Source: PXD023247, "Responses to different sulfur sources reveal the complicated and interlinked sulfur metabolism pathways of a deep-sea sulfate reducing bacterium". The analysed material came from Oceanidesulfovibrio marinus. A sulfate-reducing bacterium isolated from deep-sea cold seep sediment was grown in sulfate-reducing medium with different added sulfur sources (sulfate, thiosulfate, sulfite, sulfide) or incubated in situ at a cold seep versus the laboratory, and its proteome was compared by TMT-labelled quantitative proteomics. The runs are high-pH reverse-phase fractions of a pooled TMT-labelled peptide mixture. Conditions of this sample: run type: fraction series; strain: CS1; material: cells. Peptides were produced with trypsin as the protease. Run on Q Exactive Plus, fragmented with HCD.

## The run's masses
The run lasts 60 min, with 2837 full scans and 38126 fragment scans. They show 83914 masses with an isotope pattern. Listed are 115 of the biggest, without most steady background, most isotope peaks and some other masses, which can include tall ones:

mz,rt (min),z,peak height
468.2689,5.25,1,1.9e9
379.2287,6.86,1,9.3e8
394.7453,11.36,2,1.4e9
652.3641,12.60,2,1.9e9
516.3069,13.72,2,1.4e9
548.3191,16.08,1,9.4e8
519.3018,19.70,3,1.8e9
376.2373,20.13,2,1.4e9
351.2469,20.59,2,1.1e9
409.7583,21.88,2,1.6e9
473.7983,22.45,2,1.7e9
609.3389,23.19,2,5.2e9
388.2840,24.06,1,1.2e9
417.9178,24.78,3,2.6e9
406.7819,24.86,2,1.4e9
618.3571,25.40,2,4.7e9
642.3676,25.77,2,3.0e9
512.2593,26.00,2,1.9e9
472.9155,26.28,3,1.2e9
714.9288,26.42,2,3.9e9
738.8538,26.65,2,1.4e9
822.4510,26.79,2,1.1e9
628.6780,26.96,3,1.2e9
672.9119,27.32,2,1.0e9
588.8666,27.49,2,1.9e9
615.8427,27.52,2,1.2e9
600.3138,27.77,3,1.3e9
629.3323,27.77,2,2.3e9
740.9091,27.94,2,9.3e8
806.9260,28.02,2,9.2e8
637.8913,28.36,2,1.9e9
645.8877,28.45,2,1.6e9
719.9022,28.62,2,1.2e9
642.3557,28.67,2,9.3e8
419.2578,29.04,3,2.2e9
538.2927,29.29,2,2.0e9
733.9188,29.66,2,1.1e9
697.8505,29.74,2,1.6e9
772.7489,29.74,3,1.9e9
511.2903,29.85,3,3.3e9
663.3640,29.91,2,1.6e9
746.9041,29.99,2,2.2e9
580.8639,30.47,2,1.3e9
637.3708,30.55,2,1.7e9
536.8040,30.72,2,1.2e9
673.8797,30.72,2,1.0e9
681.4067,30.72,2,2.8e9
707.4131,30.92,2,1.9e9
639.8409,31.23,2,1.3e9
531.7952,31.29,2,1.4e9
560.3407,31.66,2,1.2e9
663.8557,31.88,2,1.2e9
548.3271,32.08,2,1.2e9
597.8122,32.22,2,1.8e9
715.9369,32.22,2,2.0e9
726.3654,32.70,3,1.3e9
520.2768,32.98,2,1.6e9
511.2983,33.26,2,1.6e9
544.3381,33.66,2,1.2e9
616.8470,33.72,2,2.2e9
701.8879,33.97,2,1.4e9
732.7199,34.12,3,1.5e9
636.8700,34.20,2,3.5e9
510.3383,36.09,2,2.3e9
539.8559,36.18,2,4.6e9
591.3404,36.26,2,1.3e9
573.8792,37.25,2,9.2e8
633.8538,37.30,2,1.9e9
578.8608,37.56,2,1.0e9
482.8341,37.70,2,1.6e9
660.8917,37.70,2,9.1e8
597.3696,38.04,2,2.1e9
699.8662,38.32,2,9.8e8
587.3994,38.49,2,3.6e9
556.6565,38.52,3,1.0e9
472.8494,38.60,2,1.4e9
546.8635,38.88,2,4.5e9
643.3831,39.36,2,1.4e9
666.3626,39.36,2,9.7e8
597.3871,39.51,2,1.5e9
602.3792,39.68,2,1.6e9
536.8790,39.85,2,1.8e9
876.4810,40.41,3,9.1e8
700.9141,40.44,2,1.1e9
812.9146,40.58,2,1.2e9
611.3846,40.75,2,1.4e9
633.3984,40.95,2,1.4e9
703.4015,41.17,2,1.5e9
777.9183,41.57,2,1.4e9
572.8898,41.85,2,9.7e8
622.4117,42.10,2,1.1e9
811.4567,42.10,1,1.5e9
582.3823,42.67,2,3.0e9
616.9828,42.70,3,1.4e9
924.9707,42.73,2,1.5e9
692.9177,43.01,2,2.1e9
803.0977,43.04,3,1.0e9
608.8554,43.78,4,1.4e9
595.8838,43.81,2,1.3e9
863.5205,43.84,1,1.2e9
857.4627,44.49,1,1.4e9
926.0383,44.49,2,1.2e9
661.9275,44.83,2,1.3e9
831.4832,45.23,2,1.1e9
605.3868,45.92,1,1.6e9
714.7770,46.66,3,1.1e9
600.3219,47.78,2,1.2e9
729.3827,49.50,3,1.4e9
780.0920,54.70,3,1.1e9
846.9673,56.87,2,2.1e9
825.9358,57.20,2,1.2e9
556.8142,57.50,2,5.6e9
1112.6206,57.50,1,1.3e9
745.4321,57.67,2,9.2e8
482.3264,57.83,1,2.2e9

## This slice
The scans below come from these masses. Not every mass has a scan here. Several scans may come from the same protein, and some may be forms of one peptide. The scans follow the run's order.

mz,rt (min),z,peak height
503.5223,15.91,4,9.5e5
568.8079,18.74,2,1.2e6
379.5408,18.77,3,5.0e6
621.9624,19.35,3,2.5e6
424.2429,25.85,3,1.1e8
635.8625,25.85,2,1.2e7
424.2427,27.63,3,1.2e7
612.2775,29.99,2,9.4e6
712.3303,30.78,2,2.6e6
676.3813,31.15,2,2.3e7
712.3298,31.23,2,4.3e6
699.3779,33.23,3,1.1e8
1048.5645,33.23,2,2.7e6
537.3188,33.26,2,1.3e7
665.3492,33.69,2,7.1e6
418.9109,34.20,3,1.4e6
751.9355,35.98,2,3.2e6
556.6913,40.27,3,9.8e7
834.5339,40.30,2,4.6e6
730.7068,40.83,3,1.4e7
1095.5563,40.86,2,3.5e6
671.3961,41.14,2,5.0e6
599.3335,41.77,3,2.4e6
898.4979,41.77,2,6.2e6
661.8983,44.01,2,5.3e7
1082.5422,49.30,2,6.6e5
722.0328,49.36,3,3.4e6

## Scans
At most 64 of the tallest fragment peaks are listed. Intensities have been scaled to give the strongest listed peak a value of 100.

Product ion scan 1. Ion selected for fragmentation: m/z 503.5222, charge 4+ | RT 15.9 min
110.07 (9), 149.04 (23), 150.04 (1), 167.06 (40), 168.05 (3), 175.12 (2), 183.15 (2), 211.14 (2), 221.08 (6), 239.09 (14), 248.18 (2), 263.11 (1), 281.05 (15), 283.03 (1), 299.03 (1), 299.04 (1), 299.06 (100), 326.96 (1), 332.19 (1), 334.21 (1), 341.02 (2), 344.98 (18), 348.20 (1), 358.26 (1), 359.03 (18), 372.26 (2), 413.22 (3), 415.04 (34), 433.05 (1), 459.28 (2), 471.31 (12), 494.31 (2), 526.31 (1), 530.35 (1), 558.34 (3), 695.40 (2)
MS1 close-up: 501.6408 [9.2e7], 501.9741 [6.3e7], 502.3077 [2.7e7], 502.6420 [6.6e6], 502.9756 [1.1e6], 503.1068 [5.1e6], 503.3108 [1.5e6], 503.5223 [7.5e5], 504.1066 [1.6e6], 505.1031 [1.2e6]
Proposed sequence: [TMT6plex]-TQVHPLVNN[Deamidated]DHIHTR
Conf.: 0.55
Alternative assignments: [TMT6plex]-TQVHPLVN[Deamidated]NDHIHTR (confidence 0.30)
Protein: Deoxyguanosinetriphosphate triphosphohydrolase (E8L03_12505, A0ABX6NGE6), if the peptide is right
Annotation (top candidate):
110.07 → imm H
175.12 → y1
332.19 → y5^2+
348.20 → b4^2+
413.22 → y3
459.28 → b2
526.31 → y4
530.35 → a3
558.34 → b3
695.40 → b4

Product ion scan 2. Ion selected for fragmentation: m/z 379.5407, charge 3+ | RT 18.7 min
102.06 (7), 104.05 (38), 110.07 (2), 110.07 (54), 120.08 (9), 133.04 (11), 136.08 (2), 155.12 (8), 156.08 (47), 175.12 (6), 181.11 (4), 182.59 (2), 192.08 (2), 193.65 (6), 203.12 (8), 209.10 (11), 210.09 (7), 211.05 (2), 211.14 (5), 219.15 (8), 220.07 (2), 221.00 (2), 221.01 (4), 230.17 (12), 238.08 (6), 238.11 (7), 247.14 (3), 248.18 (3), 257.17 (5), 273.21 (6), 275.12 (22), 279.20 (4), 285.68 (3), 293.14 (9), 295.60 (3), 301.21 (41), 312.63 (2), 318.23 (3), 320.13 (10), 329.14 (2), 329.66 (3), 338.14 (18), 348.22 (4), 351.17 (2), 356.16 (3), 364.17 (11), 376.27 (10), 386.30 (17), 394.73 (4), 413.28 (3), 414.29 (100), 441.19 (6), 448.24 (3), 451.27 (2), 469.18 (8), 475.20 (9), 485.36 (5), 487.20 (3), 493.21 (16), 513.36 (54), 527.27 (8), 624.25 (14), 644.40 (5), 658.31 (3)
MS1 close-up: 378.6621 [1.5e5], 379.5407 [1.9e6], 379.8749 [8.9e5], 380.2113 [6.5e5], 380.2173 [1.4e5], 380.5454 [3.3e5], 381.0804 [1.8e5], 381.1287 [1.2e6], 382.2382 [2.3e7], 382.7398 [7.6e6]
Proposed sequence: [TMT6plex]-AIVMEAHH
Conf.: 0.99
Protein: ATP-dependent 6-phosphofructokinase (DQK91_12980, A0A6P1ZFX2)
Annotation:
102.06 → imm E
104.05 → imm M
110.07 → imm H
156.08 → y1
181.11 → int(AH-CO)
182.59 → y3^2+
209.10 → int(AH)
230.17 → cleaved tag
238.11 → y4-H2O^2+
273.21 → a1
275.12 → y2-H2O
293.14 → y2
301.21 → b1
312.63 → y5^2+
320.13 → int(EAH-H2O)
338.14 → int(EAH)
364.17 → y3
386.30 → a2
414.29 → b2
469.18 → int(MEAH)
475.20 → y4-H2O
485.36 → a3
493.21 → y4
513.36 → b3
624.25 → y5
644.40 → b4

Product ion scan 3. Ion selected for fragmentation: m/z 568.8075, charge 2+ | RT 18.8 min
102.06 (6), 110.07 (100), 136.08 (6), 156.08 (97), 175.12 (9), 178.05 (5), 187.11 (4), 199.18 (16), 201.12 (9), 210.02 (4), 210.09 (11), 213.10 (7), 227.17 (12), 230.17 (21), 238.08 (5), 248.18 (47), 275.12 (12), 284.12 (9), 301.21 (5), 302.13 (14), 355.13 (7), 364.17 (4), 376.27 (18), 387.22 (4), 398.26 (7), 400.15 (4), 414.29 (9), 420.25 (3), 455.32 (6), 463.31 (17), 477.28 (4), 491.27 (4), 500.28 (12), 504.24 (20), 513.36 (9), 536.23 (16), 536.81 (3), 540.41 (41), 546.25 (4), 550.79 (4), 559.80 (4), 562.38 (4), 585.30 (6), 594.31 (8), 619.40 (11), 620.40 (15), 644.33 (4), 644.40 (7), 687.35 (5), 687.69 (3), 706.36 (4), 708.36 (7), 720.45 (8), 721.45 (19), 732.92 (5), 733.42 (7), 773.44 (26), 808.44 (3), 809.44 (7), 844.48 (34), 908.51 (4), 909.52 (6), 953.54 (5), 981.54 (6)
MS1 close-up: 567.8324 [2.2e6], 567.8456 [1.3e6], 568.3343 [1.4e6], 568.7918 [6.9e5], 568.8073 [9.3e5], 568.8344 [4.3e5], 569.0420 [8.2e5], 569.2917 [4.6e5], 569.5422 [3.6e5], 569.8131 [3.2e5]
The same neutral mass as scan 2, in a different charge state and at about the same time. The peaks in common include scan 2's b1, b2, b3, b4, y1 and y3.
Proposed sequence: [TMT6plex]-AIVMEAHH
Conf.: 0.99
Protein: ATP-dependent 6-phosphofructokinase (DQK91_12980, A0A6P1ZFX2)
Annotation:
102.06 → imm E
110.07 → imm H
156.08 → y1
230.17 → cleaved tag
275.12 → y2-H2O
301.21 → b1
364.17 → y3
414.29 → b2
491.27 → b7^2+
513.36 → b3
559.80 → p-H2O^2+
644.40 → b4
773.44 → b5
844.48 → b6
953.54 → a7
981.54 → b7

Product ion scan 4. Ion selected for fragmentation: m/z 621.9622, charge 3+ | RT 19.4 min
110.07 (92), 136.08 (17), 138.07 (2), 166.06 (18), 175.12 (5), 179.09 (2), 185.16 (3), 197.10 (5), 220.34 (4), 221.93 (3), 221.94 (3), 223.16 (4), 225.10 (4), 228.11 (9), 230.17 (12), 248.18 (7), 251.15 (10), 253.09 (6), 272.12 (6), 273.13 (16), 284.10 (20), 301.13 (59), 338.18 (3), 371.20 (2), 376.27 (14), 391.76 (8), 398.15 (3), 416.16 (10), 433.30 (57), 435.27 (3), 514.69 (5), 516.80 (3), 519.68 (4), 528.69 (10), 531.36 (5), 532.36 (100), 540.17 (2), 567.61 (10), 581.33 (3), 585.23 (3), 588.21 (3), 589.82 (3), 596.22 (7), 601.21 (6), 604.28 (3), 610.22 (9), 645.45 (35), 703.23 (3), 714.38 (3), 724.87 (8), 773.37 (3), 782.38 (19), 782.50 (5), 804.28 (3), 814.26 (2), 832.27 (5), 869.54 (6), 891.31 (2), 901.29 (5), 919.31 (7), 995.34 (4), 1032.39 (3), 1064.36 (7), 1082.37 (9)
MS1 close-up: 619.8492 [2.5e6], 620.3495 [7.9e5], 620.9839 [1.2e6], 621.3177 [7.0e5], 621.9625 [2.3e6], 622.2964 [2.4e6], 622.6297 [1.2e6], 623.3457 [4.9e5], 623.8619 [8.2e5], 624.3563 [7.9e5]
Proposed sequence: YHDGDDEYSHIVGK[TMT6plex]
Conf.: 0.99
Protein: Deoxyguanosinetriphosphate triphosphohydrolase (E8L03_12505, A0ABX6NGE6)
Annotation:
110.07 → imm H
136.08 → imm Y
197.10 → int(SH-CO)
223.16 → int(HI-CO)
225.10 → int(SH)
230.17 → cleaved tag
251.15 → int(HI)
253.09 → int(HD)
273.13 → a2
301.13 → b2
338.18 → int(SHI)
376.27 → y1
391.76 → y5^2+
398.15 → b3-H2O
416.16 → b3
433.30 → y2
435.27 → y6^2+
516.80 → y7^2+
532.36 → y3
567.61 → y13^3+
581.33 → y8^2+
588.21 → b5
601.21 → b10-H2O^2+
610.22 → b10^2+
645.45 → y4
703.23 → b6
724.87 → y11^2+
773.37 → y12-H2O^2+
782.38 → y12^2+
782.50 → y5
804.28 → a7
814.26 → b7-H2O
832.27 → b7
869.54 → y6
995.34 → b8
1064.36 → b9-H2O
1082.37 → b9

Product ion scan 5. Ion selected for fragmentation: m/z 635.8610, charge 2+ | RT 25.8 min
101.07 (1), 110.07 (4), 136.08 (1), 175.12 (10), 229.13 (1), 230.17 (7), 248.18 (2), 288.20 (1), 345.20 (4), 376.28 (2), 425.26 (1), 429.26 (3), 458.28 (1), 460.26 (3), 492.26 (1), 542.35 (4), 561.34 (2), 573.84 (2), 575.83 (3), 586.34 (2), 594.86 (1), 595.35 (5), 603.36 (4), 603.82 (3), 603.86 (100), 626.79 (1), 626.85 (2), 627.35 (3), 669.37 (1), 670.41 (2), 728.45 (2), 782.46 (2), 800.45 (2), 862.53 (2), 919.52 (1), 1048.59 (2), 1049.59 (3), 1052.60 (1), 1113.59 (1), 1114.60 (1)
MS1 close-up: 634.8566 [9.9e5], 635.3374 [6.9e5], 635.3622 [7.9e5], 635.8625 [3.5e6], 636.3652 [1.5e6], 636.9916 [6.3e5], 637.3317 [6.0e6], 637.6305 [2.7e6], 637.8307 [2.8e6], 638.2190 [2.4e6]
Proposed sequence: [TMT6plex]-DLQM[Oxidation]IHLR
Conf.: 0.90
Protein: NADH-quinone oxidoreductase subunit C (DQK91_08935, A0A6P1ZKU9)
Annotation:
101.07 → imm Q
110.07 → imm H
175.12 → y1
230.17 → cleaved tag
288.20 → y2
345.20 → b1
425.26 → y3
458.28 → b2
492.26 → b6^2+
586.34 → b3
603.86 → p-CH4SO^2+
626.85 → p-H2O^2+
627.35 → p-NH3^2+
669.37 → b4-CH4SO
782.46 → b5-CH4SO
862.53 → y7-CH4SO
919.52 → b6-CH4SO

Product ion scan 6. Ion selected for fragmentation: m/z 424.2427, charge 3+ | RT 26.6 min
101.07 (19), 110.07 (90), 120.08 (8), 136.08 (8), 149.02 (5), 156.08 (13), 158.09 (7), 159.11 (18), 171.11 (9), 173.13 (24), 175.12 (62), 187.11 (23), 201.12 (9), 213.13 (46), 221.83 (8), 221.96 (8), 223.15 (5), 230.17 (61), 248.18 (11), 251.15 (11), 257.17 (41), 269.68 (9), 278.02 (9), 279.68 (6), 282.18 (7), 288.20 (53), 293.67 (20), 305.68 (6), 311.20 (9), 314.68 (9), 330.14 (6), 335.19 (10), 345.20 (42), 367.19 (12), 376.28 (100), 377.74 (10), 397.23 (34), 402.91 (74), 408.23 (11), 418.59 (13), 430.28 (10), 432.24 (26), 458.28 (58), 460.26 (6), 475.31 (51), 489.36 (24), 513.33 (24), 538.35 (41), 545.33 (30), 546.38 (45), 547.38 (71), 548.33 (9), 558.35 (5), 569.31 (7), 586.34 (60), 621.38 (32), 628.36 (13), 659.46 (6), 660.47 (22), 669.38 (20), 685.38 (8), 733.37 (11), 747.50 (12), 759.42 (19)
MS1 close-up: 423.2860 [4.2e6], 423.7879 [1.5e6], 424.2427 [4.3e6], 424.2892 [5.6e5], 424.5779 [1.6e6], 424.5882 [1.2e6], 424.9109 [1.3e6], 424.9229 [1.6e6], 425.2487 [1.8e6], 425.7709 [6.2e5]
Same neutral mass as scan 5, in a different charge state. Recurring here: that scan's b1, b2, b3, y1 and y2.
Proposed sequence: [TMT6plex]-DLQM[Oxidation]IHLR
Conf.: 0.99
Protein: NADH-quinone oxidoreductase subunit C (DQK91_08935, A0A6P1ZKU9)
Annotation:
101.07 → imm Q
110.07 → imm H
158.09 → y1-NH3
175.12 → y1
213.13 → y3^2+
230.17 → cleaved tag
269.68 → y4^2+
288.20 → y2
345.20 → b1
402.91 → p-CH4SO^3+
408.23 → y3-NH3
430.28 → a2
458.28 → b2
538.35 → y4
558.35 → a3
569.31 → b3-NH3
586.34 → b3
621.38 → y5-CH4SO
669.38 → b4-CH4SO
685.38 → y5
733.37 → b4

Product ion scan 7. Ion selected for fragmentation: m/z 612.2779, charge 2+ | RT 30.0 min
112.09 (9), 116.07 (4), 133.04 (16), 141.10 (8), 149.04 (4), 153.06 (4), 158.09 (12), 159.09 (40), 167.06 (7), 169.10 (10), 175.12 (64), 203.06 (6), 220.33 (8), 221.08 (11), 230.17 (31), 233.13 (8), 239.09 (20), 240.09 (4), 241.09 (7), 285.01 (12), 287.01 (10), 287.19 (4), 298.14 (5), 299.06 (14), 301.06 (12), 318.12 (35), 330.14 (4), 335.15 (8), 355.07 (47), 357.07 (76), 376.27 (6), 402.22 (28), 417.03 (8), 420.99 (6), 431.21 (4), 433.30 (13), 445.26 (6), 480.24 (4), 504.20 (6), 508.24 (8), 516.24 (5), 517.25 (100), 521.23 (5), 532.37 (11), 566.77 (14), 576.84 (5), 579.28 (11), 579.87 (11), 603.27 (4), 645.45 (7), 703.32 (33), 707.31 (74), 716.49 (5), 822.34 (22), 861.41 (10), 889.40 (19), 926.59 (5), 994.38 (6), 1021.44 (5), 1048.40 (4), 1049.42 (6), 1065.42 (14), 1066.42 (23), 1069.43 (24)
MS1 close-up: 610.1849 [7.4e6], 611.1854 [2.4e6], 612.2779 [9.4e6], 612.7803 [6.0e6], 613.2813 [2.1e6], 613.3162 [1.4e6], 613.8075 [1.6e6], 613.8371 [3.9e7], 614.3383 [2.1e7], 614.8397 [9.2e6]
Proposed sequence: [TMT6plex]-GDDWWC[Carbamidomethyl]R
Conf.: 0.99
Protein: Deoxyguanosinetriphosphate triphosphohydrolase (E8L03_12505, A0ABX6NGE6)
Annotation:
112.09 → imm R-NH3
133.04 → imm C(cam)
158.09 → y1-NH3
159.09 → imm W
175.12 → y1
230.17 → cleaved tag
287.19 → b1
318.12 → y2-NH3
335.15 → y2
402.22 → b2
504.20 → y3-NH3
517.25 → b3
521.23 → y3
603.27 → p-H2O^2+
703.32 → b4
707.31 → y4
822.34 → y5
861.41 → a5
889.40 → b5

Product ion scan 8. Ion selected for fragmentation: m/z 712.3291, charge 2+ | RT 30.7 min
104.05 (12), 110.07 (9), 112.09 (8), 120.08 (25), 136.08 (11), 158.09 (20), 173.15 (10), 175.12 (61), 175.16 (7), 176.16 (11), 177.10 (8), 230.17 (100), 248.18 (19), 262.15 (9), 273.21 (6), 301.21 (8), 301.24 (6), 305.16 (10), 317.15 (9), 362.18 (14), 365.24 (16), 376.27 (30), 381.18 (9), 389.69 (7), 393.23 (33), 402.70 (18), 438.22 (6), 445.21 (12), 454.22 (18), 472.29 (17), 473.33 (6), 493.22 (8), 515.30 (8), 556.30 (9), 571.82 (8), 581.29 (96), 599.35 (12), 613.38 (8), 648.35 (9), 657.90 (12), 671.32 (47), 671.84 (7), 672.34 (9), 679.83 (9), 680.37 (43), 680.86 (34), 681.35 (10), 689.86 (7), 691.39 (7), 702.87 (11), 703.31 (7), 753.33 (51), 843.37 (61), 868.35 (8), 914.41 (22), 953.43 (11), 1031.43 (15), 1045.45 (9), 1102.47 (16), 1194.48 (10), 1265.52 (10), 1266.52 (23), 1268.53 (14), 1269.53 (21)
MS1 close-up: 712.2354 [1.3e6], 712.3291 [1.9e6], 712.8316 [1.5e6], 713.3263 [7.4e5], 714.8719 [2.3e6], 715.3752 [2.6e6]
Proposed sequence: [TMT6plex]-YYDGN[Deamidated]AMGFR
Conf.: 0.99
Protein: Deoxyguanosinetriphosphate triphosphohydrolase (E8L03_12505, A0ABX6NGE6)
Annotation:
104.05 → imm M
112.09 → imm R-NH3
120.08 → imm F
136.08 → imm Y
158.09 → y1-NH3
175.12 → y1
230.17 → cleaved tag
305.16 → y2-NH3
362.18 → y3-NH3
365.24 → a1
393.23 → b1
493.22 → y4-NH3
556.30 → b2
581.29 → y5
671.32 → b3
753.33 → y7
843.37 → b5
868.35 → y8
914.41 → b6
1031.43 → y9
1045.45 → b7
1102.47 → b8

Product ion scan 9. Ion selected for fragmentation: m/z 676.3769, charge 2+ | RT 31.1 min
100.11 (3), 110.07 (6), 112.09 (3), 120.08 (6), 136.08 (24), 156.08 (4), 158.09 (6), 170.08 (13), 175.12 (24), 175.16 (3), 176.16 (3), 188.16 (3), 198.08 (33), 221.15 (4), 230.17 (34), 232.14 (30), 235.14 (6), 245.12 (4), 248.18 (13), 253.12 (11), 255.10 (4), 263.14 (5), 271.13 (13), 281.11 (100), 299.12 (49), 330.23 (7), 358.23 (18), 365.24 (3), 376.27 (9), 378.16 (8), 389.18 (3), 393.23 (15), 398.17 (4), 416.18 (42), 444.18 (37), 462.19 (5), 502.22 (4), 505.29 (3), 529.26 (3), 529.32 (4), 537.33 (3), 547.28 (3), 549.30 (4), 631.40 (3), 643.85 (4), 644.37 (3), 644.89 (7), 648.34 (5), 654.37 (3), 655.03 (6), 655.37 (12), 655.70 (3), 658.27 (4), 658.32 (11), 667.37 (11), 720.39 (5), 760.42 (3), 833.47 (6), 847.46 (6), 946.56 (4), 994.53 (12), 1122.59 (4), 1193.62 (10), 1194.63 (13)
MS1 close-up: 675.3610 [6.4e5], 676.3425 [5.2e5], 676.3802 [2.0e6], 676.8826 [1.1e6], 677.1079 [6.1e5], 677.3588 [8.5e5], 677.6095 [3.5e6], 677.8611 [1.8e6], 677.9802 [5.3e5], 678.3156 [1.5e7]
Proposed sequence: [TMT6plex]-QFGGTILGSSR
Conf.: 0.90
Protein: ATP-dependent 6-phosphofructokinase (DQK91_12980, A0A6P1ZFX2)
Annotation:
112.09 → imm R-NH3
120.08 → imm F
158.09 → y1-NH3
175.12 → y1
230.17 → cleaved tag
245.12 → y2-NH3
330.23 → a1
358.23 → b1
389.18 → y4-NH3
505.29 → b2
667.37 → p-H2O^2+
720.39 → b5
833.47 → b6
847.46 → y9
946.56 → b7
994.53 → y10

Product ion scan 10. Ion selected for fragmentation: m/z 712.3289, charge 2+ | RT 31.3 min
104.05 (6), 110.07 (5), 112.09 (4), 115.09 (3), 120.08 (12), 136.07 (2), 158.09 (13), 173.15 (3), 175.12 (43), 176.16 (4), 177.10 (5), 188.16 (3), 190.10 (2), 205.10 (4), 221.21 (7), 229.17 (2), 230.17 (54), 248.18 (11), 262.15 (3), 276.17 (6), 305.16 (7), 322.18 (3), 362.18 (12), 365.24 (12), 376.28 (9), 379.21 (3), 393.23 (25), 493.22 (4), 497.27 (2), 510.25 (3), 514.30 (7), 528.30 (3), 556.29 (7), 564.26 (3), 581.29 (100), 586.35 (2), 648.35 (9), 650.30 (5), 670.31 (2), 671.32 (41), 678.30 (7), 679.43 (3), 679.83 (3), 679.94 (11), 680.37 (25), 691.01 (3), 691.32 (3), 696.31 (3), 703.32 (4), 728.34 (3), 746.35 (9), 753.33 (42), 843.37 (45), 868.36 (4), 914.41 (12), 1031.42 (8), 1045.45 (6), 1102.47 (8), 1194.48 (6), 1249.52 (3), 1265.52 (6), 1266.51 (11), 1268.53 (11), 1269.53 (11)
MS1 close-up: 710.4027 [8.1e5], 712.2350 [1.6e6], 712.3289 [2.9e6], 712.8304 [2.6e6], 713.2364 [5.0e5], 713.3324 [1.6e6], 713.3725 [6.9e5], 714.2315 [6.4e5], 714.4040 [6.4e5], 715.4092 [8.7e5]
The same precursor as scan 8. Shared peaks include scan 8's b6, b7, b8, y1, y5, y7, y8 and y9.
Proposed sequence: [TMT6plex]-YYDGN[Deamidated]AMGFR
Conf.: 0.99
Protein: Deoxyguanosinetriphosphate triphosphohydrolase (E8L03_12505, A0ABX6NGE6)
Annotation:
104.05 → imm M
112.09 → imm R-NH3
120.08 → imm F
136.07 → imm Y
158.09 → y1-NH3
175.12 → y1
177.10 → int(GF-CO)
205.10 → int(GF)
230.17 → cleaved tag
305.16 → y2-NH3
322.18 → y2
362.18 → y3-NH3
365.24 → a1
379.21 → y3
393.23 → b1
493.22 → y4-NH3
510.25 → y4
528.30 → a2
556.29 → b2
564.26 → y5-NH3
581.29 → y5
671.32 → b3
696.31 → y6
703.32 → p-H2O^2+
728.34 → b4
753.33 → y7
843.37 → b5
868.36 → y8
914.41 → b6
1031.42 → y9
1045.45 → b7
1102.47 → b8

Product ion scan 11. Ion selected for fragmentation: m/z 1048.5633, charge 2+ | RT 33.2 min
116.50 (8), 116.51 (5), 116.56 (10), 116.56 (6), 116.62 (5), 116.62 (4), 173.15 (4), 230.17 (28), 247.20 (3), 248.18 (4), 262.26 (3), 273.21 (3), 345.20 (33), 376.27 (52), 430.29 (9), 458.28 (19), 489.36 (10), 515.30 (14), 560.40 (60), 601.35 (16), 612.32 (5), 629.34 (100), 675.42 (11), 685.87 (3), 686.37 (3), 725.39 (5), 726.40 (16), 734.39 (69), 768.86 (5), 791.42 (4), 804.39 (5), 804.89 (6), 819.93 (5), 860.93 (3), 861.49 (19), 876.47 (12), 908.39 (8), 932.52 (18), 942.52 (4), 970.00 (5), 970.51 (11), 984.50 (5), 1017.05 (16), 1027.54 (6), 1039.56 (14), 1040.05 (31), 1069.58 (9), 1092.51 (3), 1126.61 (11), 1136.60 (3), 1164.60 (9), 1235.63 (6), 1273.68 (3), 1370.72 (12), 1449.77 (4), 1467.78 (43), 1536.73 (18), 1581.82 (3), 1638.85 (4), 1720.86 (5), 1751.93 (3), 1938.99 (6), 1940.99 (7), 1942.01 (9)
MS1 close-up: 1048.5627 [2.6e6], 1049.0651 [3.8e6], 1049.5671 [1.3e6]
Proposed sequence: [TMT6plex]-DIGNPPFGHAGEDAIK[TMT6plex]
Conf.: 0.99
Protein: Deoxyguanosinetriphosphate triphosphohydrolase (E8L03_12505, A0ABX6NGE6)
Annotation:
230.17 → cleaved tag
345.20 → b1
376.27 → y1
430.29 → a2
458.28 → b2
489.36 → y2
515.30 → b3
560.40 → y3
601.35 → a4
612.32 → b4-NH3
629.34 → b4
675.42 → y4
685.87 → y11^2+
686.37 → y11^2+ isotope
725.39 → y12-H2O^2+
726.40 → b5
734.39 → y12^2+
768.86 → b13^2+
791.42 → y13^2+
804.39 → b14^2+
804.89 → b14^2+ isotope
819.93 → y14^2+
860.93 → b15^2+
861.49 → y6
876.47 → y15^2+
932.52 → y7
942.52 → a7
970.51 → b7
1027.54 → b8
1039.56 → p-H2O^2+
1040.05 → p-NH3^2+
1069.58 → y8
1126.61 → y9
1136.60 → a9
1164.60 → b9
1235.63 → b10
1273.68 → y10
1370.72 → y11
1449.77 → y12-H2O
1467.78 → y12
1536.73 → b13
1581.82 → y13
1638.85 → y14
1720.86 → b15
1751.93 → y15

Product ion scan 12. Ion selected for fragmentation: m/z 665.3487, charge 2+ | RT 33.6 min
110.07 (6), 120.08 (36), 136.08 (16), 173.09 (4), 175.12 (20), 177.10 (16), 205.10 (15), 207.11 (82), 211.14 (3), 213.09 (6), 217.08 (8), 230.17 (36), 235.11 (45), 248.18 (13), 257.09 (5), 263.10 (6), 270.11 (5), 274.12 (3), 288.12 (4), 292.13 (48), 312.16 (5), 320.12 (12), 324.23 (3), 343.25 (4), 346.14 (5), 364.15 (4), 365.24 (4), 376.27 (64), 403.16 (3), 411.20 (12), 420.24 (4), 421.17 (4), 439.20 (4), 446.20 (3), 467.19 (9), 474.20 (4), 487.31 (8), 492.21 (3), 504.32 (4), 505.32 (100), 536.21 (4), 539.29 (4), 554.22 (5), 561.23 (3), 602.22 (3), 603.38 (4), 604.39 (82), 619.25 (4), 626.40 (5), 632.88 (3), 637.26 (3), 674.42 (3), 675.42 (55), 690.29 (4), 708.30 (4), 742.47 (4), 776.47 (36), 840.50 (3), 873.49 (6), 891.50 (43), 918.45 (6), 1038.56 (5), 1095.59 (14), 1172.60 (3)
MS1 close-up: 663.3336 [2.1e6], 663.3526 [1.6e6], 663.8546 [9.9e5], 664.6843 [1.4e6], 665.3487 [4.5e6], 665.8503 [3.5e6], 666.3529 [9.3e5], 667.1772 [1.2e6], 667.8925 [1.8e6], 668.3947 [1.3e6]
Proposed sequence: SFGFDTAVEK[TMT6plex]
Conf.: 0.99
Protein: ATP-dependent 6-phosphofructokinase (DQK91_12980, A0A6P1ZFX2)
Annotation:
120.08 → imm F
173.09 → int(TA)
177.10 → int(FG-CO)
205.10 → int(FG)
207.11 → a2
217.08 → int(DT)
230.17 → cleaved tag
235.11 → b2
263.10 → int(FD)
270.11 → int(DTA-H2O)
274.12 → b3-H2O
288.12 → int(DTA)
292.13 → b3
320.12 → int(GFD)
346.14 → int(FDT-H2O)
364.15 → int(FDT)
376.27 → y1
411.20 → a4
421.17 → int(GFDT)
439.20 → b4
467.19 → int(FGFD)
487.31 → y2-H2O
505.32 → y2
536.21 → b5-H2O
539.29 → y8-H2O^2+
554.22 → b5
604.39 → y3
637.26 → b6-H2O
675.42 → y4
708.30 → b7-H2O
776.47 → y5
873.49 → y6-H2O
891.50 → y6
1038.56 → y7
1095.59 → y8

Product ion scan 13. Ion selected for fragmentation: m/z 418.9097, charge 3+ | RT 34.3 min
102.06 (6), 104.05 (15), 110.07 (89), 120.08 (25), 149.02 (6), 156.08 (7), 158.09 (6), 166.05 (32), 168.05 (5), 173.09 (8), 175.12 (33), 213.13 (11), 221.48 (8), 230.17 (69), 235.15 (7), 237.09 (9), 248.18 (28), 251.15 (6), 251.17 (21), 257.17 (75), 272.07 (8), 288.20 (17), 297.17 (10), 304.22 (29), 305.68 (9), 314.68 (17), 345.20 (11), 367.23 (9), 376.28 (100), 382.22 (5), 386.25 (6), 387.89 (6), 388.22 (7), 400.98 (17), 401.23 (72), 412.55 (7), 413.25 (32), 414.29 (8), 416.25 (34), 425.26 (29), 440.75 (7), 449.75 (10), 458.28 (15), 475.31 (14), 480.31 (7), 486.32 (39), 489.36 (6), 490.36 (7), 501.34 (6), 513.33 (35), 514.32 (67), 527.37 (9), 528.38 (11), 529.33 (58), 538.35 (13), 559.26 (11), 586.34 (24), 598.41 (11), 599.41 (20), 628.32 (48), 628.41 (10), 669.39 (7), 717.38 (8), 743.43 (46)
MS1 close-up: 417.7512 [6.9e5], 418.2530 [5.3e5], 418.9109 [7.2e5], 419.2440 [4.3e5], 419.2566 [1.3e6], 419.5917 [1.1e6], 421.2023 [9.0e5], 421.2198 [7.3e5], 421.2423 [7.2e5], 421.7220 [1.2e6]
Compared with scan 6, this peptide measures about 16.00 Da lighter. Shared peaks include scan 6's b1, b2, b3, y1, y2, y3^2+ and y4. Shifted by that mass: that scan's b4 to 717.38, y5 to 669.39.
Proposed sequence: [TMT6plex]-DLQMIHLR
Conf.: 0.90
Protein: NADH-quinone oxidoreductase subunit C (DQK91_08935, A0A6P1ZKU9)
Annotation:
104.05 → imm M
110.07 → imm H
158.09 → y1-NH3
175.12 → y1
213.13 → y3^2+
230.17 → cleaved tag
288.20 → y2
345.20 → b1
425.26 → y3
458.28 → b2
538.35 → y4
586.34 → b3
669.39 → y5
717.38 → b4

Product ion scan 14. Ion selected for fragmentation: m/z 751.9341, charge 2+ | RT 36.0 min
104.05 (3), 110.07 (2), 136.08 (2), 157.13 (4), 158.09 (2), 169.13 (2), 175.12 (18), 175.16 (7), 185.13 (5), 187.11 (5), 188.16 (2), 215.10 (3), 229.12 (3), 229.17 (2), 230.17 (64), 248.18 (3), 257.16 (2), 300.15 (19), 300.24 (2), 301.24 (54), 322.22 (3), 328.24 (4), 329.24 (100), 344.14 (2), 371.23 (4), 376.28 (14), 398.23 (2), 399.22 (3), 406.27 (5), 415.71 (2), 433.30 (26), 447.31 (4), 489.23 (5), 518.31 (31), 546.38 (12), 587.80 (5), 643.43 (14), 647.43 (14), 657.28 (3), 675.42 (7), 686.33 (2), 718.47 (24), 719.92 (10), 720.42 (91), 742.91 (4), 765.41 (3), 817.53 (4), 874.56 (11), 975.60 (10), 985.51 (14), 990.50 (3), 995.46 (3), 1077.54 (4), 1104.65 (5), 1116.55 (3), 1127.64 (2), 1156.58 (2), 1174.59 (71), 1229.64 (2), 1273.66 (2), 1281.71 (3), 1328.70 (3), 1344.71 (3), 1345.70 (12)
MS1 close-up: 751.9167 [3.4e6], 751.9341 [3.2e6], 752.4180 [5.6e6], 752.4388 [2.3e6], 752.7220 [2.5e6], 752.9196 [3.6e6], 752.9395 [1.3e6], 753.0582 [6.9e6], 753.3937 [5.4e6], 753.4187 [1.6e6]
Proposed sequence: ALDVETGVATLGK[TMT6plex]
Conf.: 0.99
Protein: ATP-dependent 6-phosphofructokinase (DQK91_12980, A0A6P1ZFX2)
Annotation:
157.13 → a2
185.13 → b2
230.17 → cleaved tag
300.15 → b3
344.14 → int(DVE)
371.23 → a4
376.28 → y1
399.22 → b4
433.30 → y2
546.38 → y3
647.43 → y4
686.33 → b7
718.47 → y5
817.53 → y6
874.56 → y7
975.60 → y8
1104.65 → y9

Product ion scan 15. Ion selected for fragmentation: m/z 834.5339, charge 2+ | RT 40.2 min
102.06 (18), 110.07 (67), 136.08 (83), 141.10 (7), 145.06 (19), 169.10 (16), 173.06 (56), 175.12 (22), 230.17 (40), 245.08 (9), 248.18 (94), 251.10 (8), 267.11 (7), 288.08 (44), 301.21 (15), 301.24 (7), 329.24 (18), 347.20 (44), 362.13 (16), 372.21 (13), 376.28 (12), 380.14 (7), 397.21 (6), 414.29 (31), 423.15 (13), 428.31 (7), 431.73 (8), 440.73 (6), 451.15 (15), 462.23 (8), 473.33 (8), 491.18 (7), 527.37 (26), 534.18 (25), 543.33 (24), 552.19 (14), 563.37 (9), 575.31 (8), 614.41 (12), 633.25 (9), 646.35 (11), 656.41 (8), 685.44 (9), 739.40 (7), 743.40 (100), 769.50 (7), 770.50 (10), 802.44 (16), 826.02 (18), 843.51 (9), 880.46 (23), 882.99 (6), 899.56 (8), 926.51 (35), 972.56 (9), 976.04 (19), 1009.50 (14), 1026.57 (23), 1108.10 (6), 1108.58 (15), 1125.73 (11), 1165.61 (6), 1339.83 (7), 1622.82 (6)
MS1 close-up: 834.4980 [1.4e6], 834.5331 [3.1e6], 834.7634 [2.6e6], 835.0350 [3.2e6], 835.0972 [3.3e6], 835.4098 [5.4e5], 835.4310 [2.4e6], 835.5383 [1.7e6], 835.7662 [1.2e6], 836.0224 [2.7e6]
Proposed sequence: [TMT6plex]-VVDLLGVNRPK[TMT6plex]
Conf.: 0.85
Protein: Deoxyguanosinetriphosphate triphosphohydrolase (E8L03_12505, A0ABX6NGE6)
Annotation:
230.17 → cleaved tag
301.24 → a1
329.24 → b1
376.28 → y1
428.31 → b2
473.33 → y2
543.33 → b3
563.37 → y8^2+
656.41 → b4
769.50 → b5
826.02 → p-NH3^2+
899.56 → y6
1125.73 → y8
1339.83 → y10

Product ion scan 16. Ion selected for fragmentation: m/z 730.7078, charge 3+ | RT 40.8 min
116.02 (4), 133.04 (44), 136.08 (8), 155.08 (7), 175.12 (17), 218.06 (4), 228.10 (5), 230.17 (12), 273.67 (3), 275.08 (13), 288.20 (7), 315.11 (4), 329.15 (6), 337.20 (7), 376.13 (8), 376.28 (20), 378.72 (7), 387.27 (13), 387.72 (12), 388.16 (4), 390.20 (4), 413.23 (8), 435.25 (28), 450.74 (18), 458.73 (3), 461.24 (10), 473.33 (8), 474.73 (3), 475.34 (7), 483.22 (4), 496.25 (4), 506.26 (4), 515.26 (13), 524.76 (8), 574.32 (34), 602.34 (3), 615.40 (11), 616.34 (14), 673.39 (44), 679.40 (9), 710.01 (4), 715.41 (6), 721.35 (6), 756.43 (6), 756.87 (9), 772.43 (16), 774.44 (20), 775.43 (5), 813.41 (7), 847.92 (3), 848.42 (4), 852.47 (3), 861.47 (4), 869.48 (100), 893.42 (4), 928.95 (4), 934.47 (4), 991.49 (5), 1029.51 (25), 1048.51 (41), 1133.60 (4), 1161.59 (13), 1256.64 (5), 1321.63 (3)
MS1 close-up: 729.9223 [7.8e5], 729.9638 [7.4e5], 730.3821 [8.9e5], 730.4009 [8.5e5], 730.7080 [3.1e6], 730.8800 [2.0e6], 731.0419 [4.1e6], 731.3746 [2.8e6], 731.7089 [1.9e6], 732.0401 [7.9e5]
Proposed sequence: [TMT6plex]-C[Carbamidomethyl]AIVTC[Carbamidomethyl]GGLC[Carbamidomethyl]PGVNDVIR
Conf.: 0.99
Protein: ATP-dependent 6-phosphofructokinase (DQK91_12980, A0A6P1ZFX2)
Annotation:
133.04 → imm C(cam)
155.08 → int(PG)
175.12 → y1
218.06 → int(C[Carbamidomethyl]G)
230.17 → cleaved tag
275.08 → int(C[Carbamidomethyl]GG)
288.20 → y2
315.11 → int(C[Carbamidomethyl]PG)
329.15 → int(VND)
376.13 → int(TC[Carbamidomethyl]GG)
387.27 → y3
388.16 → int(C[Carbamidomethyl]GGL)
390.20 → b1
435.25 → y8^2+
461.24 → b2
483.22 → int(PGVND)
506.26 → y9-H2O^2+
515.26 → y9^2+
574.32 → b3
616.34 → y5
673.39 → b4
715.41 → y6
756.43 → b5-H2O
772.43 → y7
774.44 → b5
869.48 → y8
934.47 → b6
991.49 → b7
1029.51 → y9
1048.51 → b8
1133.60 → a9
1161.59 → b9
1256.64 → y12
1321.63 → b10

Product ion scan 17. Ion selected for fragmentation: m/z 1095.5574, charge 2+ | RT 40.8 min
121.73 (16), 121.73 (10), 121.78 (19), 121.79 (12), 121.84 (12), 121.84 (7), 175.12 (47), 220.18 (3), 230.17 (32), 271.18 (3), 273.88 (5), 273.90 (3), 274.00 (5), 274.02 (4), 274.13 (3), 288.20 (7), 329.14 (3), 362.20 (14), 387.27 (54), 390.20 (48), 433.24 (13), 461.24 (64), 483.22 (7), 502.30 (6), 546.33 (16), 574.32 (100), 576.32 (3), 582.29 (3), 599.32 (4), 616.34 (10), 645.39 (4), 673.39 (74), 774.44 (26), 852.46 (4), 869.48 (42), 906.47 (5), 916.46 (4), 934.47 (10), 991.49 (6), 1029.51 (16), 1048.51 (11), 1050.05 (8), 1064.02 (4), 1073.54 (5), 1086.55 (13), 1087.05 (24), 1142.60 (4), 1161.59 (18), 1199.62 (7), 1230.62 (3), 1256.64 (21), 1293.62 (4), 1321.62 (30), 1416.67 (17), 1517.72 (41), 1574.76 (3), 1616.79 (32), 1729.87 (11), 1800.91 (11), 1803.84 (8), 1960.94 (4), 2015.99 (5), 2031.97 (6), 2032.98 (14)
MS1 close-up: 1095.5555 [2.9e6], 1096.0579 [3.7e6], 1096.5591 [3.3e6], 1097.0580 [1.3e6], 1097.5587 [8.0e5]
The same neutral mass as scan 16, at another charge and at about the same time. The peaks in common include scan 16's b10, y1, y2, y3, y5, y8, y9 and y12.
Proposed sequence: [TMT6plex]-C[Carbamidomethyl]AIVTC[Carbamidomethyl]GGLC[Carbamidomethyl]PGVNDVIR
Conf.: 0.99
Protein: ATP-dependent 6-phosphofructokinase (DQK91_12980, A0A6P1ZFX2)
Annotation:
175.12 → y1
230.17 → cleaved tag
271.18 → y2-NH3
288.20 → y2
329.14 → int(VND)
362.20 → a1
387.27 → y3
390.20 → b1
433.24 → a2
461.24 → b2
483.22 → int(PGVND)
502.30 → y4
546.33 → a3
574.32 → b3
582.29 → int(PGVNDV)
599.32 → y5-NH3
616.34 → y5
645.39 → a4
673.39 → b4
774.44 → b5
852.46 → y8-NH3
869.48 → y8
906.47 → a6
916.46 → b6-H2O
934.47 → b6
991.49 → b7
1029.51 → y9
1048.51 → b8
1086.55 → p-H2O^2+
1087.05 → p-NH3^2+
1142.60 → y10
1161.59 → b9
1199.62 → y11
1256.64 → y12
1293.62 → a10
1321.62 → b10
1416.67 → y13
1517.72 → y14
1574.76 → b13
1616.79 → y15
1729.87 → y16
1800.91 → y17
1803.84 → b15
2015.99 → b17

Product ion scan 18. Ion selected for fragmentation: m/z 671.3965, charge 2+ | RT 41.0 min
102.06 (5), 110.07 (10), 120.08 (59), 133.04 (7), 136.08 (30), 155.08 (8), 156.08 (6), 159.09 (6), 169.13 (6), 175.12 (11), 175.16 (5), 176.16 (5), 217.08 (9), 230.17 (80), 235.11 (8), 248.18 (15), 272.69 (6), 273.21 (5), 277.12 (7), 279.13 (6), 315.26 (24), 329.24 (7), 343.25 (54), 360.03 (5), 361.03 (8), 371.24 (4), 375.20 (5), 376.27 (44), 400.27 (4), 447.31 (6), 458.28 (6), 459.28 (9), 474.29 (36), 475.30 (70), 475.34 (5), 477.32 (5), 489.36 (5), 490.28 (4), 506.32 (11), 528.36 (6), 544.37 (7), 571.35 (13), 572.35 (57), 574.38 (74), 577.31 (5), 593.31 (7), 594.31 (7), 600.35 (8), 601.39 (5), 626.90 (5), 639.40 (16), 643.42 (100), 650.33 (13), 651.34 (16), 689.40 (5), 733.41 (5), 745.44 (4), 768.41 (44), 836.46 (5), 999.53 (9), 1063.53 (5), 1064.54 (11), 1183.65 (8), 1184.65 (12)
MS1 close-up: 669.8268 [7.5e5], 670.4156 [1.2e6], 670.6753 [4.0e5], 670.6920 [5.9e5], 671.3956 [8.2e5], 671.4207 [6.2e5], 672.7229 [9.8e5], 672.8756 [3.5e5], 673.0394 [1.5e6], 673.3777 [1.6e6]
Proposed sequence: [TMT6plex]-LYFDPTK[TMT6plex]
Conf.: 0.99
Protein: ATP-dependent 6-phosphofructokinase (DQK91_12980, A0A6P1ZFX2)
Annotation:
120.08 → imm F
136.08 → imm Y
230.17 → cleaved tag
315.26 → a1
343.25 → b1
376.27 → y1
477.32 → y2
506.32 → b2
574.38 → y3
689.40 → y4
768.41 → b4
836.46 → y5
999.53 → y6

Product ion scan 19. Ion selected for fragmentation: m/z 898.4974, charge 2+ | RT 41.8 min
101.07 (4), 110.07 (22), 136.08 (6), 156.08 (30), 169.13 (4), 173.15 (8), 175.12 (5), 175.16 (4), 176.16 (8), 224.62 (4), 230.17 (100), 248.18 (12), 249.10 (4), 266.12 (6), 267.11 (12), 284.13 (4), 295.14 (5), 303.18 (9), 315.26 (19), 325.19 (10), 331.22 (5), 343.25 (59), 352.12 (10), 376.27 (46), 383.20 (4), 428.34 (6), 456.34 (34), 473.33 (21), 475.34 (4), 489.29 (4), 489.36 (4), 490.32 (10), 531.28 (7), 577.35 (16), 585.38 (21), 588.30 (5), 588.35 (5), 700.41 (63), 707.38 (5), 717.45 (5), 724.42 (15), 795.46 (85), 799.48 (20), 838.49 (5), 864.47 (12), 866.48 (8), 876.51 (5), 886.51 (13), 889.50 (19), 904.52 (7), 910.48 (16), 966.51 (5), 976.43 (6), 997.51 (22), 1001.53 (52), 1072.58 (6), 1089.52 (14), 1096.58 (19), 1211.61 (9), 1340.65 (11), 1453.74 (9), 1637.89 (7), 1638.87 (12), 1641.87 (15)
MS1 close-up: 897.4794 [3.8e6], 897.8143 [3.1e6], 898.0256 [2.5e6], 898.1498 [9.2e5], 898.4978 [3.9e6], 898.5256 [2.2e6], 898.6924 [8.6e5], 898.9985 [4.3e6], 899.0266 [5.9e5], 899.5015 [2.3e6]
Proposed sequence: [TMT6plex]-LIEDVSN[Deamidated]AFSNK[TMT6plex]
Conf.: 0.99
Protein: Deoxyguanosinetriphosphate triphosphohydrolase (E8L03_12505, A0ABX6NGE6)
Annotation:
230.17 → cleaved tag
315.26 → a1
343.25 → b1
376.27 → y1
428.34 → a2
456.34 → b2
490.32 → y2
577.35 → y3
585.38 → b3
700.41 → b4
724.42 → y4
795.46 → y5
799.48 → b5
886.51 → b6
910.48 → y6
997.51 → y7
1001.53 → b7
1072.58 → b8
1096.58 → y8
1211.61 → y9
1340.65 → y10
1453.74 → y11

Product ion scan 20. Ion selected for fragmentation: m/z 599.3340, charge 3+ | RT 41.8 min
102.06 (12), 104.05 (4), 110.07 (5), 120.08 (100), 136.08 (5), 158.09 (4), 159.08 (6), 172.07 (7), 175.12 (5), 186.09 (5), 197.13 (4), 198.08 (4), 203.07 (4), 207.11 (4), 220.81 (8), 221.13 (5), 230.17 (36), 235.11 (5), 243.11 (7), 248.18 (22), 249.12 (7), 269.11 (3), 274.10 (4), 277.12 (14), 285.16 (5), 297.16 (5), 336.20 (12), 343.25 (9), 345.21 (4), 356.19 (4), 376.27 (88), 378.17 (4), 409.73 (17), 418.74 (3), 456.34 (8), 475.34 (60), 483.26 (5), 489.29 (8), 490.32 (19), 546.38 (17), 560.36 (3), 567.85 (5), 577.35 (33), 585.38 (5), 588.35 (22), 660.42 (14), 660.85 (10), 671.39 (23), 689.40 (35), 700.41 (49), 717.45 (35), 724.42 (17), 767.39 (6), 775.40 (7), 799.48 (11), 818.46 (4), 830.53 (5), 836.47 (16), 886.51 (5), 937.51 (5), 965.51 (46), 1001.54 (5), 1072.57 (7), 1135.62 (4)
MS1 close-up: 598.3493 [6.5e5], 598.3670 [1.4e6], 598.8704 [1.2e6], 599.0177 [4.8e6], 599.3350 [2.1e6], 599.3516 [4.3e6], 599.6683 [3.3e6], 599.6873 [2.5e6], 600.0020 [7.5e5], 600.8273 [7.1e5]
The same neutral mass as scan 19, in a different charge state and at about the same time. Recurring here: scan 19's b5, b6, b7, b8, y1, y2, y3 and y4.
Proposed sequence: [TMT6plex]-LIEDVSN[Deamidated]AFSNK[TMT6plex]
Conf.: 0.99
Protein: Deoxyguanosinetriphosphate triphosphohydrolase (E8L03_12505, A0ABX6NGE6)
Annotation:
102.06 → imm E
120.08 → imm F
230.17 → cleaved tag
274.10 → int(SN[Deamidated]A)
343.25 → b1
376.27 → y1
456.34 → b2
490.32 → y2
577.35 → y3
585.38 → b3
700.41 → b4
724.42 → y4
799.48 → b5
886.51 → b6
1001.54 → b7
1072.57 → b8

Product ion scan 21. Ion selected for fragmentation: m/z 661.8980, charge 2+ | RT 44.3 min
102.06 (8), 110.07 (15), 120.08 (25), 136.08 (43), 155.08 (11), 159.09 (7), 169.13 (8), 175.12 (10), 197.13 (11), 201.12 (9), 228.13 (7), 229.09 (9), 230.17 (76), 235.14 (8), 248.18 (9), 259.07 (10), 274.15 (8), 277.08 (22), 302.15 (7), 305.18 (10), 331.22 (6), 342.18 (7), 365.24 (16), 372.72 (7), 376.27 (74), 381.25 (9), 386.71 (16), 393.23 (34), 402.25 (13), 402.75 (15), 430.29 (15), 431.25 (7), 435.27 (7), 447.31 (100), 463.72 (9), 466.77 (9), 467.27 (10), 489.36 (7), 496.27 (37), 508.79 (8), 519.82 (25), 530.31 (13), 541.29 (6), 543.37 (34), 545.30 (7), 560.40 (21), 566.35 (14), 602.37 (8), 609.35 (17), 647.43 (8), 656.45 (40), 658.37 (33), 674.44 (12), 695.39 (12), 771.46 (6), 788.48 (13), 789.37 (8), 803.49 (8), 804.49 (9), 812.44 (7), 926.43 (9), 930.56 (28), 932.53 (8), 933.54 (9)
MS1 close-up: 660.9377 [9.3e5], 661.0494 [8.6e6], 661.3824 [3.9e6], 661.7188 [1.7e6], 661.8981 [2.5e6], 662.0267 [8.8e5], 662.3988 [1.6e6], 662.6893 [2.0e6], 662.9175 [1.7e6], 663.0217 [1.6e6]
Proposed sequence: [TMT6plex]-YPWSALK[TMT6plex]
Conf.: 0.70
Protein: Deoxyguanosinetriphosphate triphosphohydrolase (E8L03_12505, A0ABX6NGE6), if the peptide is right
Annotation:
136.08 → imm Y
159.09 → imm W
230.17 → cleaved tag
365.24 → a1
376.27 → y1
393.23 → b1
489.36 → y2
543.37 → y3-NH3
560.40 → y3
647.43 → y4
930.56 → y6
Likely interfering peptide: [TMT6plex]-TVILM[Oxidation]EM[Oxidation]INNIAK[TMT6plex], 3+, precursor 660.72. Ions: b2 430.29, y2 447.31, b4 656.45, y4 674.44, y5 788.48, b5 803.49, b6 932.53

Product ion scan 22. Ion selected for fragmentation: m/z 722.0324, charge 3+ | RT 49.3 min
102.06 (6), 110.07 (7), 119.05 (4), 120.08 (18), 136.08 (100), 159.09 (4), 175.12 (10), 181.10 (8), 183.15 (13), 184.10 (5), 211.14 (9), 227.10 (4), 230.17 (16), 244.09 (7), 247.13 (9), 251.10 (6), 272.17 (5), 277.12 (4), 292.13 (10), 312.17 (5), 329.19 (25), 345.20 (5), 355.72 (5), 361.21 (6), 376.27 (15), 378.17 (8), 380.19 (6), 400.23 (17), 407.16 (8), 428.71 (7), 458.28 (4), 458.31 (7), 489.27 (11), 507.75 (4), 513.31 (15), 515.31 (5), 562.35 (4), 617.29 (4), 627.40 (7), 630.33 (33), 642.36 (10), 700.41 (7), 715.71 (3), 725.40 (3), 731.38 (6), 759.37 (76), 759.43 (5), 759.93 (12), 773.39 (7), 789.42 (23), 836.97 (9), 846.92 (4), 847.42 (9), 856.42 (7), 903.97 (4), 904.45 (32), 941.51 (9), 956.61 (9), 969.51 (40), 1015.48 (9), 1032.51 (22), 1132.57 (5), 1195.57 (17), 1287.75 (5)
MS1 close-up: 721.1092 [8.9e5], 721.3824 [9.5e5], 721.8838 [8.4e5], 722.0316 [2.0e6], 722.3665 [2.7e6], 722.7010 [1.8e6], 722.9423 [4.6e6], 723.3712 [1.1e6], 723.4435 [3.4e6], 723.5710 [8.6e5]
Proposed sequence: [TMT6plex]-DLGDEPLYQDFELAGPR
Conf.: 0.99
Protein: ATP-dependent 6-phosphofructokinase (DQK91_12980, A0A6P1ZFX2)
Annotation:
102.06 → imm E
120.08 → imm F
136.08 → imm Y
175.12 → y1
183.15 → int(PL-CO)
211.14 → int(PL)
227.10 → int(EP)
230.17 → cleaved tag
244.09 → int(QD)
272.17 → y2
277.12 → int(FE)
292.13 → int(YQ)
312.17 → y3-NH3
329.19 → y3
345.20 → b1
400.23 → y4
407.16 → int(YQD)
458.28 → b2
507.75 → y9-H2O^2+
513.31 → y5
515.31 → b3
617.29 → int(PLYQD)
630.33 → b4
642.36 → y6
731.38 → a5
759.37 → b5
789.42 → y7
856.42 → b6
904.45 → y8
941.51 → a7
969.51 → b7
1015.48 → y9-NH3
1032.51 → y9
1132.57 → b8
1195.57 → y10

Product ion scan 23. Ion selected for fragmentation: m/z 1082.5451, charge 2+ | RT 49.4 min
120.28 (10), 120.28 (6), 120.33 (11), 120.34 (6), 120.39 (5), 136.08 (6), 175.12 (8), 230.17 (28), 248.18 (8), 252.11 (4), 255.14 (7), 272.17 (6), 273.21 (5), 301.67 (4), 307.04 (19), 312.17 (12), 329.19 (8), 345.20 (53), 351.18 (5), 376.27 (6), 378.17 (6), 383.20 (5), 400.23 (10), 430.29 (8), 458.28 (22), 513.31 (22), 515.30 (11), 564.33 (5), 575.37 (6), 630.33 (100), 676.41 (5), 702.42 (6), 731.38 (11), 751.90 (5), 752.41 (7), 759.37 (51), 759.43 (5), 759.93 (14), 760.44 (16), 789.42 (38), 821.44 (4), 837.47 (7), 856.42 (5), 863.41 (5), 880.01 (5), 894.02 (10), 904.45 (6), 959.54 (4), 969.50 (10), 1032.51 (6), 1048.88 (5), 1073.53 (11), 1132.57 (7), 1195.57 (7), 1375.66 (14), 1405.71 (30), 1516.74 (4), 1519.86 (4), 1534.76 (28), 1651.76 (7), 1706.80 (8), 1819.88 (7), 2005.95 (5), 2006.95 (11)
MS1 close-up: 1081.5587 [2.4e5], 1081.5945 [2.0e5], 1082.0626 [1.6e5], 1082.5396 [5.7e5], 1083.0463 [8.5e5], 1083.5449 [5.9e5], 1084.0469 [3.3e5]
Same neutral mass as scan 22, at another charge and at about the same time. The peaks in common include that scan's y2, y3, y4, y5, y7, y8, y9 and y10.
Proposed sequence: [TMT6plex]-DLGDEPLYQDFELAGPR
Conf.: 0.99
Protein: ATP-dependent 6-phosphofructokinase (DQK91_12980, A0A6P1ZFX2)
Annotation:
136.08 → imm Y
175.12 → y1
230.17 → cleaved tag
255.14 → y2-NH3
272.17 → y2
312.17 → y3-NH3
329.19 → y3
345.20 → b1
383.20 → y4-NH3
400.23 → y4
430.29 → a2
458.28 → b2
513.31 → y5
515.30 → b3
630.33 → b4
731.38 → a5
759.37 → b5
789.42 → y7
856.42 → b6
904.45 → y8
969.50 → b7
1032.51 → y9
1073.53 → p-H2O^2+
1132.57 → b8
1195.57 → y10
1375.66 → b10
1405.71 → y12
1516.74 → y13-H2O
1534.76 → y13
1651.76 → b12
1706.80 → y15
1819.88 → y16

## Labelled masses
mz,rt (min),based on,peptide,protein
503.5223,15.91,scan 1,[TMT6plex]-TQVHPLVNN[Deamidated]DHIHTR (uncertain),"Deoxyguanosinetriphosphate triphosphohydrolase (A0ABX6NGE6), if the peptide is right"
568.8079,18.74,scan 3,[TMT6plex]-AIVMEAHH,ATP-dependent 6-phosphofructokinase (A0A6P1ZFX2)
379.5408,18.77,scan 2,[TMT6plex]-AIVMEAHH,ATP-dependent 6-phosphofructokinase (A0A6P1ZFX2)
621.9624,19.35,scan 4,YHDGDDEYSHIVGK[TMT6plex],Deoxyguanosinetriphosphate triphosphohydrolase (A0ABX6NGE6)
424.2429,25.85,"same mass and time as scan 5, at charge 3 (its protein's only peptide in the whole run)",[TMT6plex]-DLQM[Oxidation]IHLR,NADH-quinone oxidoreductase subunit C (A0A6P1ZKU9) (rests on one peptide)
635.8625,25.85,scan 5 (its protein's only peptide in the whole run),[TMT6plex]-DLQM[Oxidation]IHLR,NADH-quinone oxidoreductase subunit C (A0A6P1ZKU9) (rests on one peptide)
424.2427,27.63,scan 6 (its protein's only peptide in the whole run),[TMT6plex]-DLQM[Oxidation]IHLR,NADH-quinone oxidoreductase subunit C (A0A6P1ZKU9) (rests on one peptide)
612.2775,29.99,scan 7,[TMT6plex]-GDDWWC[Carbamidomethyl]R,Deoxyguanosinetriphosphate triphosphohydrolase (A0ABX6NGE6)
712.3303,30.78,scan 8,[TMT6plex]-YYDGN[Deamidated]AMGFR,Deoxyguanosinetriphosphate triphosphohydrolase (A0ABX6NGE6)
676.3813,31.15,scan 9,[TMT6plex]-QFGGTILGSSR,ATP-dependent 6-phosphofructokinase (A0A6P1ZFX2)
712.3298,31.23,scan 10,[TMT6plex]-YYDGN[Deamidated]AMGFR,Deoxyguanosinetriphosphate triphosphohydrolase (A0ABX6NGE6)
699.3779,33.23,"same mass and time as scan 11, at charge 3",[TMT6plex]-DIGNPPFGHAGEDAIK[TMT6plex],Deoxyguanosinetriphosphate triphosphohydrolase (A0ABX6NGE6)
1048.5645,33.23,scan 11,[TMT6plex]-DIGNPPFGHAGEDAIK[TMT6plex],Deoxyguanosinetriphosphate triphosphohydrolase (A0ABX6NGE6)
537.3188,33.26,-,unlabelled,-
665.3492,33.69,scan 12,SFGFDTAVEK[TMT6plex],ATP-dependent 6-phosphofructokinase (A0A6P1ZFX2)
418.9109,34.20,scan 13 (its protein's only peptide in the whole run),[TMT6plex]-DLQMIHLR,NADH-quinone oxidoreductase subunit C (A0A6P1ZKU9) (rests on one peptide)
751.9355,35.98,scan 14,ALDVETGVATLGK[TMT6plex],ATP-dependent 6-phosphofructokinase (A0A6P1ZFX2)
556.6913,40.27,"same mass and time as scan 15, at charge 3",[TMT6plex]-VVDLLGVNRPK[TMT6plex],Deoxyguanosinetriphosphate triphosphohydrolase (A0ABX6NGE6)
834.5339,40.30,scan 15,[TMT6plex]-VVDLLGVNRPK[TMT6plex],Deoxyguanosinetriphosphate triphosphohydrolase (A0ABX6NGE6)
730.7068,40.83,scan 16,[TMT6plex]-C[Carbamidomethyl]AIVTC[Carbamidomethyl]GGLC[Carbamidomethyl]PGVNDVIR,ATP-dependent 6-phosphofructokinase (A0A6P1ZFX2)
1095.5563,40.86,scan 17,[TMT6plex]-C[Carbamidomethyl]AIVTC[Carbamidomethyl]GGLC[Carbamidomethyl]PGVNDVIR,ATP-dependent 6-phosphofructokinase (A0A6P1ZFX2)
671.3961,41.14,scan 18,[TMT6plex]-LYFDPTK[TMT6plex],ATP-dependent 6-phosphofructokinase (A0A6P1ZFX2)
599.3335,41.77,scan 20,[TMT6plex]-LIEDVSN[Deamidated]AFSNK[TMT6plex],Deoxyguanosinetriphosphate triphosphohydrolase (A0ABX6NGE6)
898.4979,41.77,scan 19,[TMT6plex]-LIEDVSN[Deamidated]AFSNK[TMT6plex],Deoxyguanosinetriphosphate triphosphohydrolase (A0ABX6NGE6)
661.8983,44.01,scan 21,[TMT6plex]-YPWSALK[TMT6plex] (uncertain),"Deoxyguanosinetriphosphate triphosphohydrolase (A0ABX6NGE6), if the peptide is right"
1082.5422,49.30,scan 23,[TMT6plex]-DLGDEPLYQDFELAGPR,ATP-dependent 6-phosphofructokinase (A0A6P1ZFX2)
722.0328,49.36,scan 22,[TMT6plex]-DLGDEPLYQDFELAGPR,ATP-dependent 6-phosphofructokinase (A0A6P1ZFX2)

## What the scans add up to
- Scans 2, 3, 9, 12, 14, 16, 17, 18, 22 and 23: 7 peptides of ATP-dependent 6-phosphofructokinase (DQK91_12980, A0A6P1ZFX2). These scans cover residues 9-21, 51-67, 70-76, 79-104, 142-152 and 217-226 of its 450 residues.
- Scans 4, 7, 8, 10, 11, 15, 19 and 20: 6 peptides of Deoxyguanosinetriphosphate triphosphohydrolase (E8L03_12505, A0ABX6NGE6). These scans cover residues 123-138, 163-172, 237-243, 285-298, 318-329 and 412-422 of its 463 residues. Scans 1 and 21 may belong here too.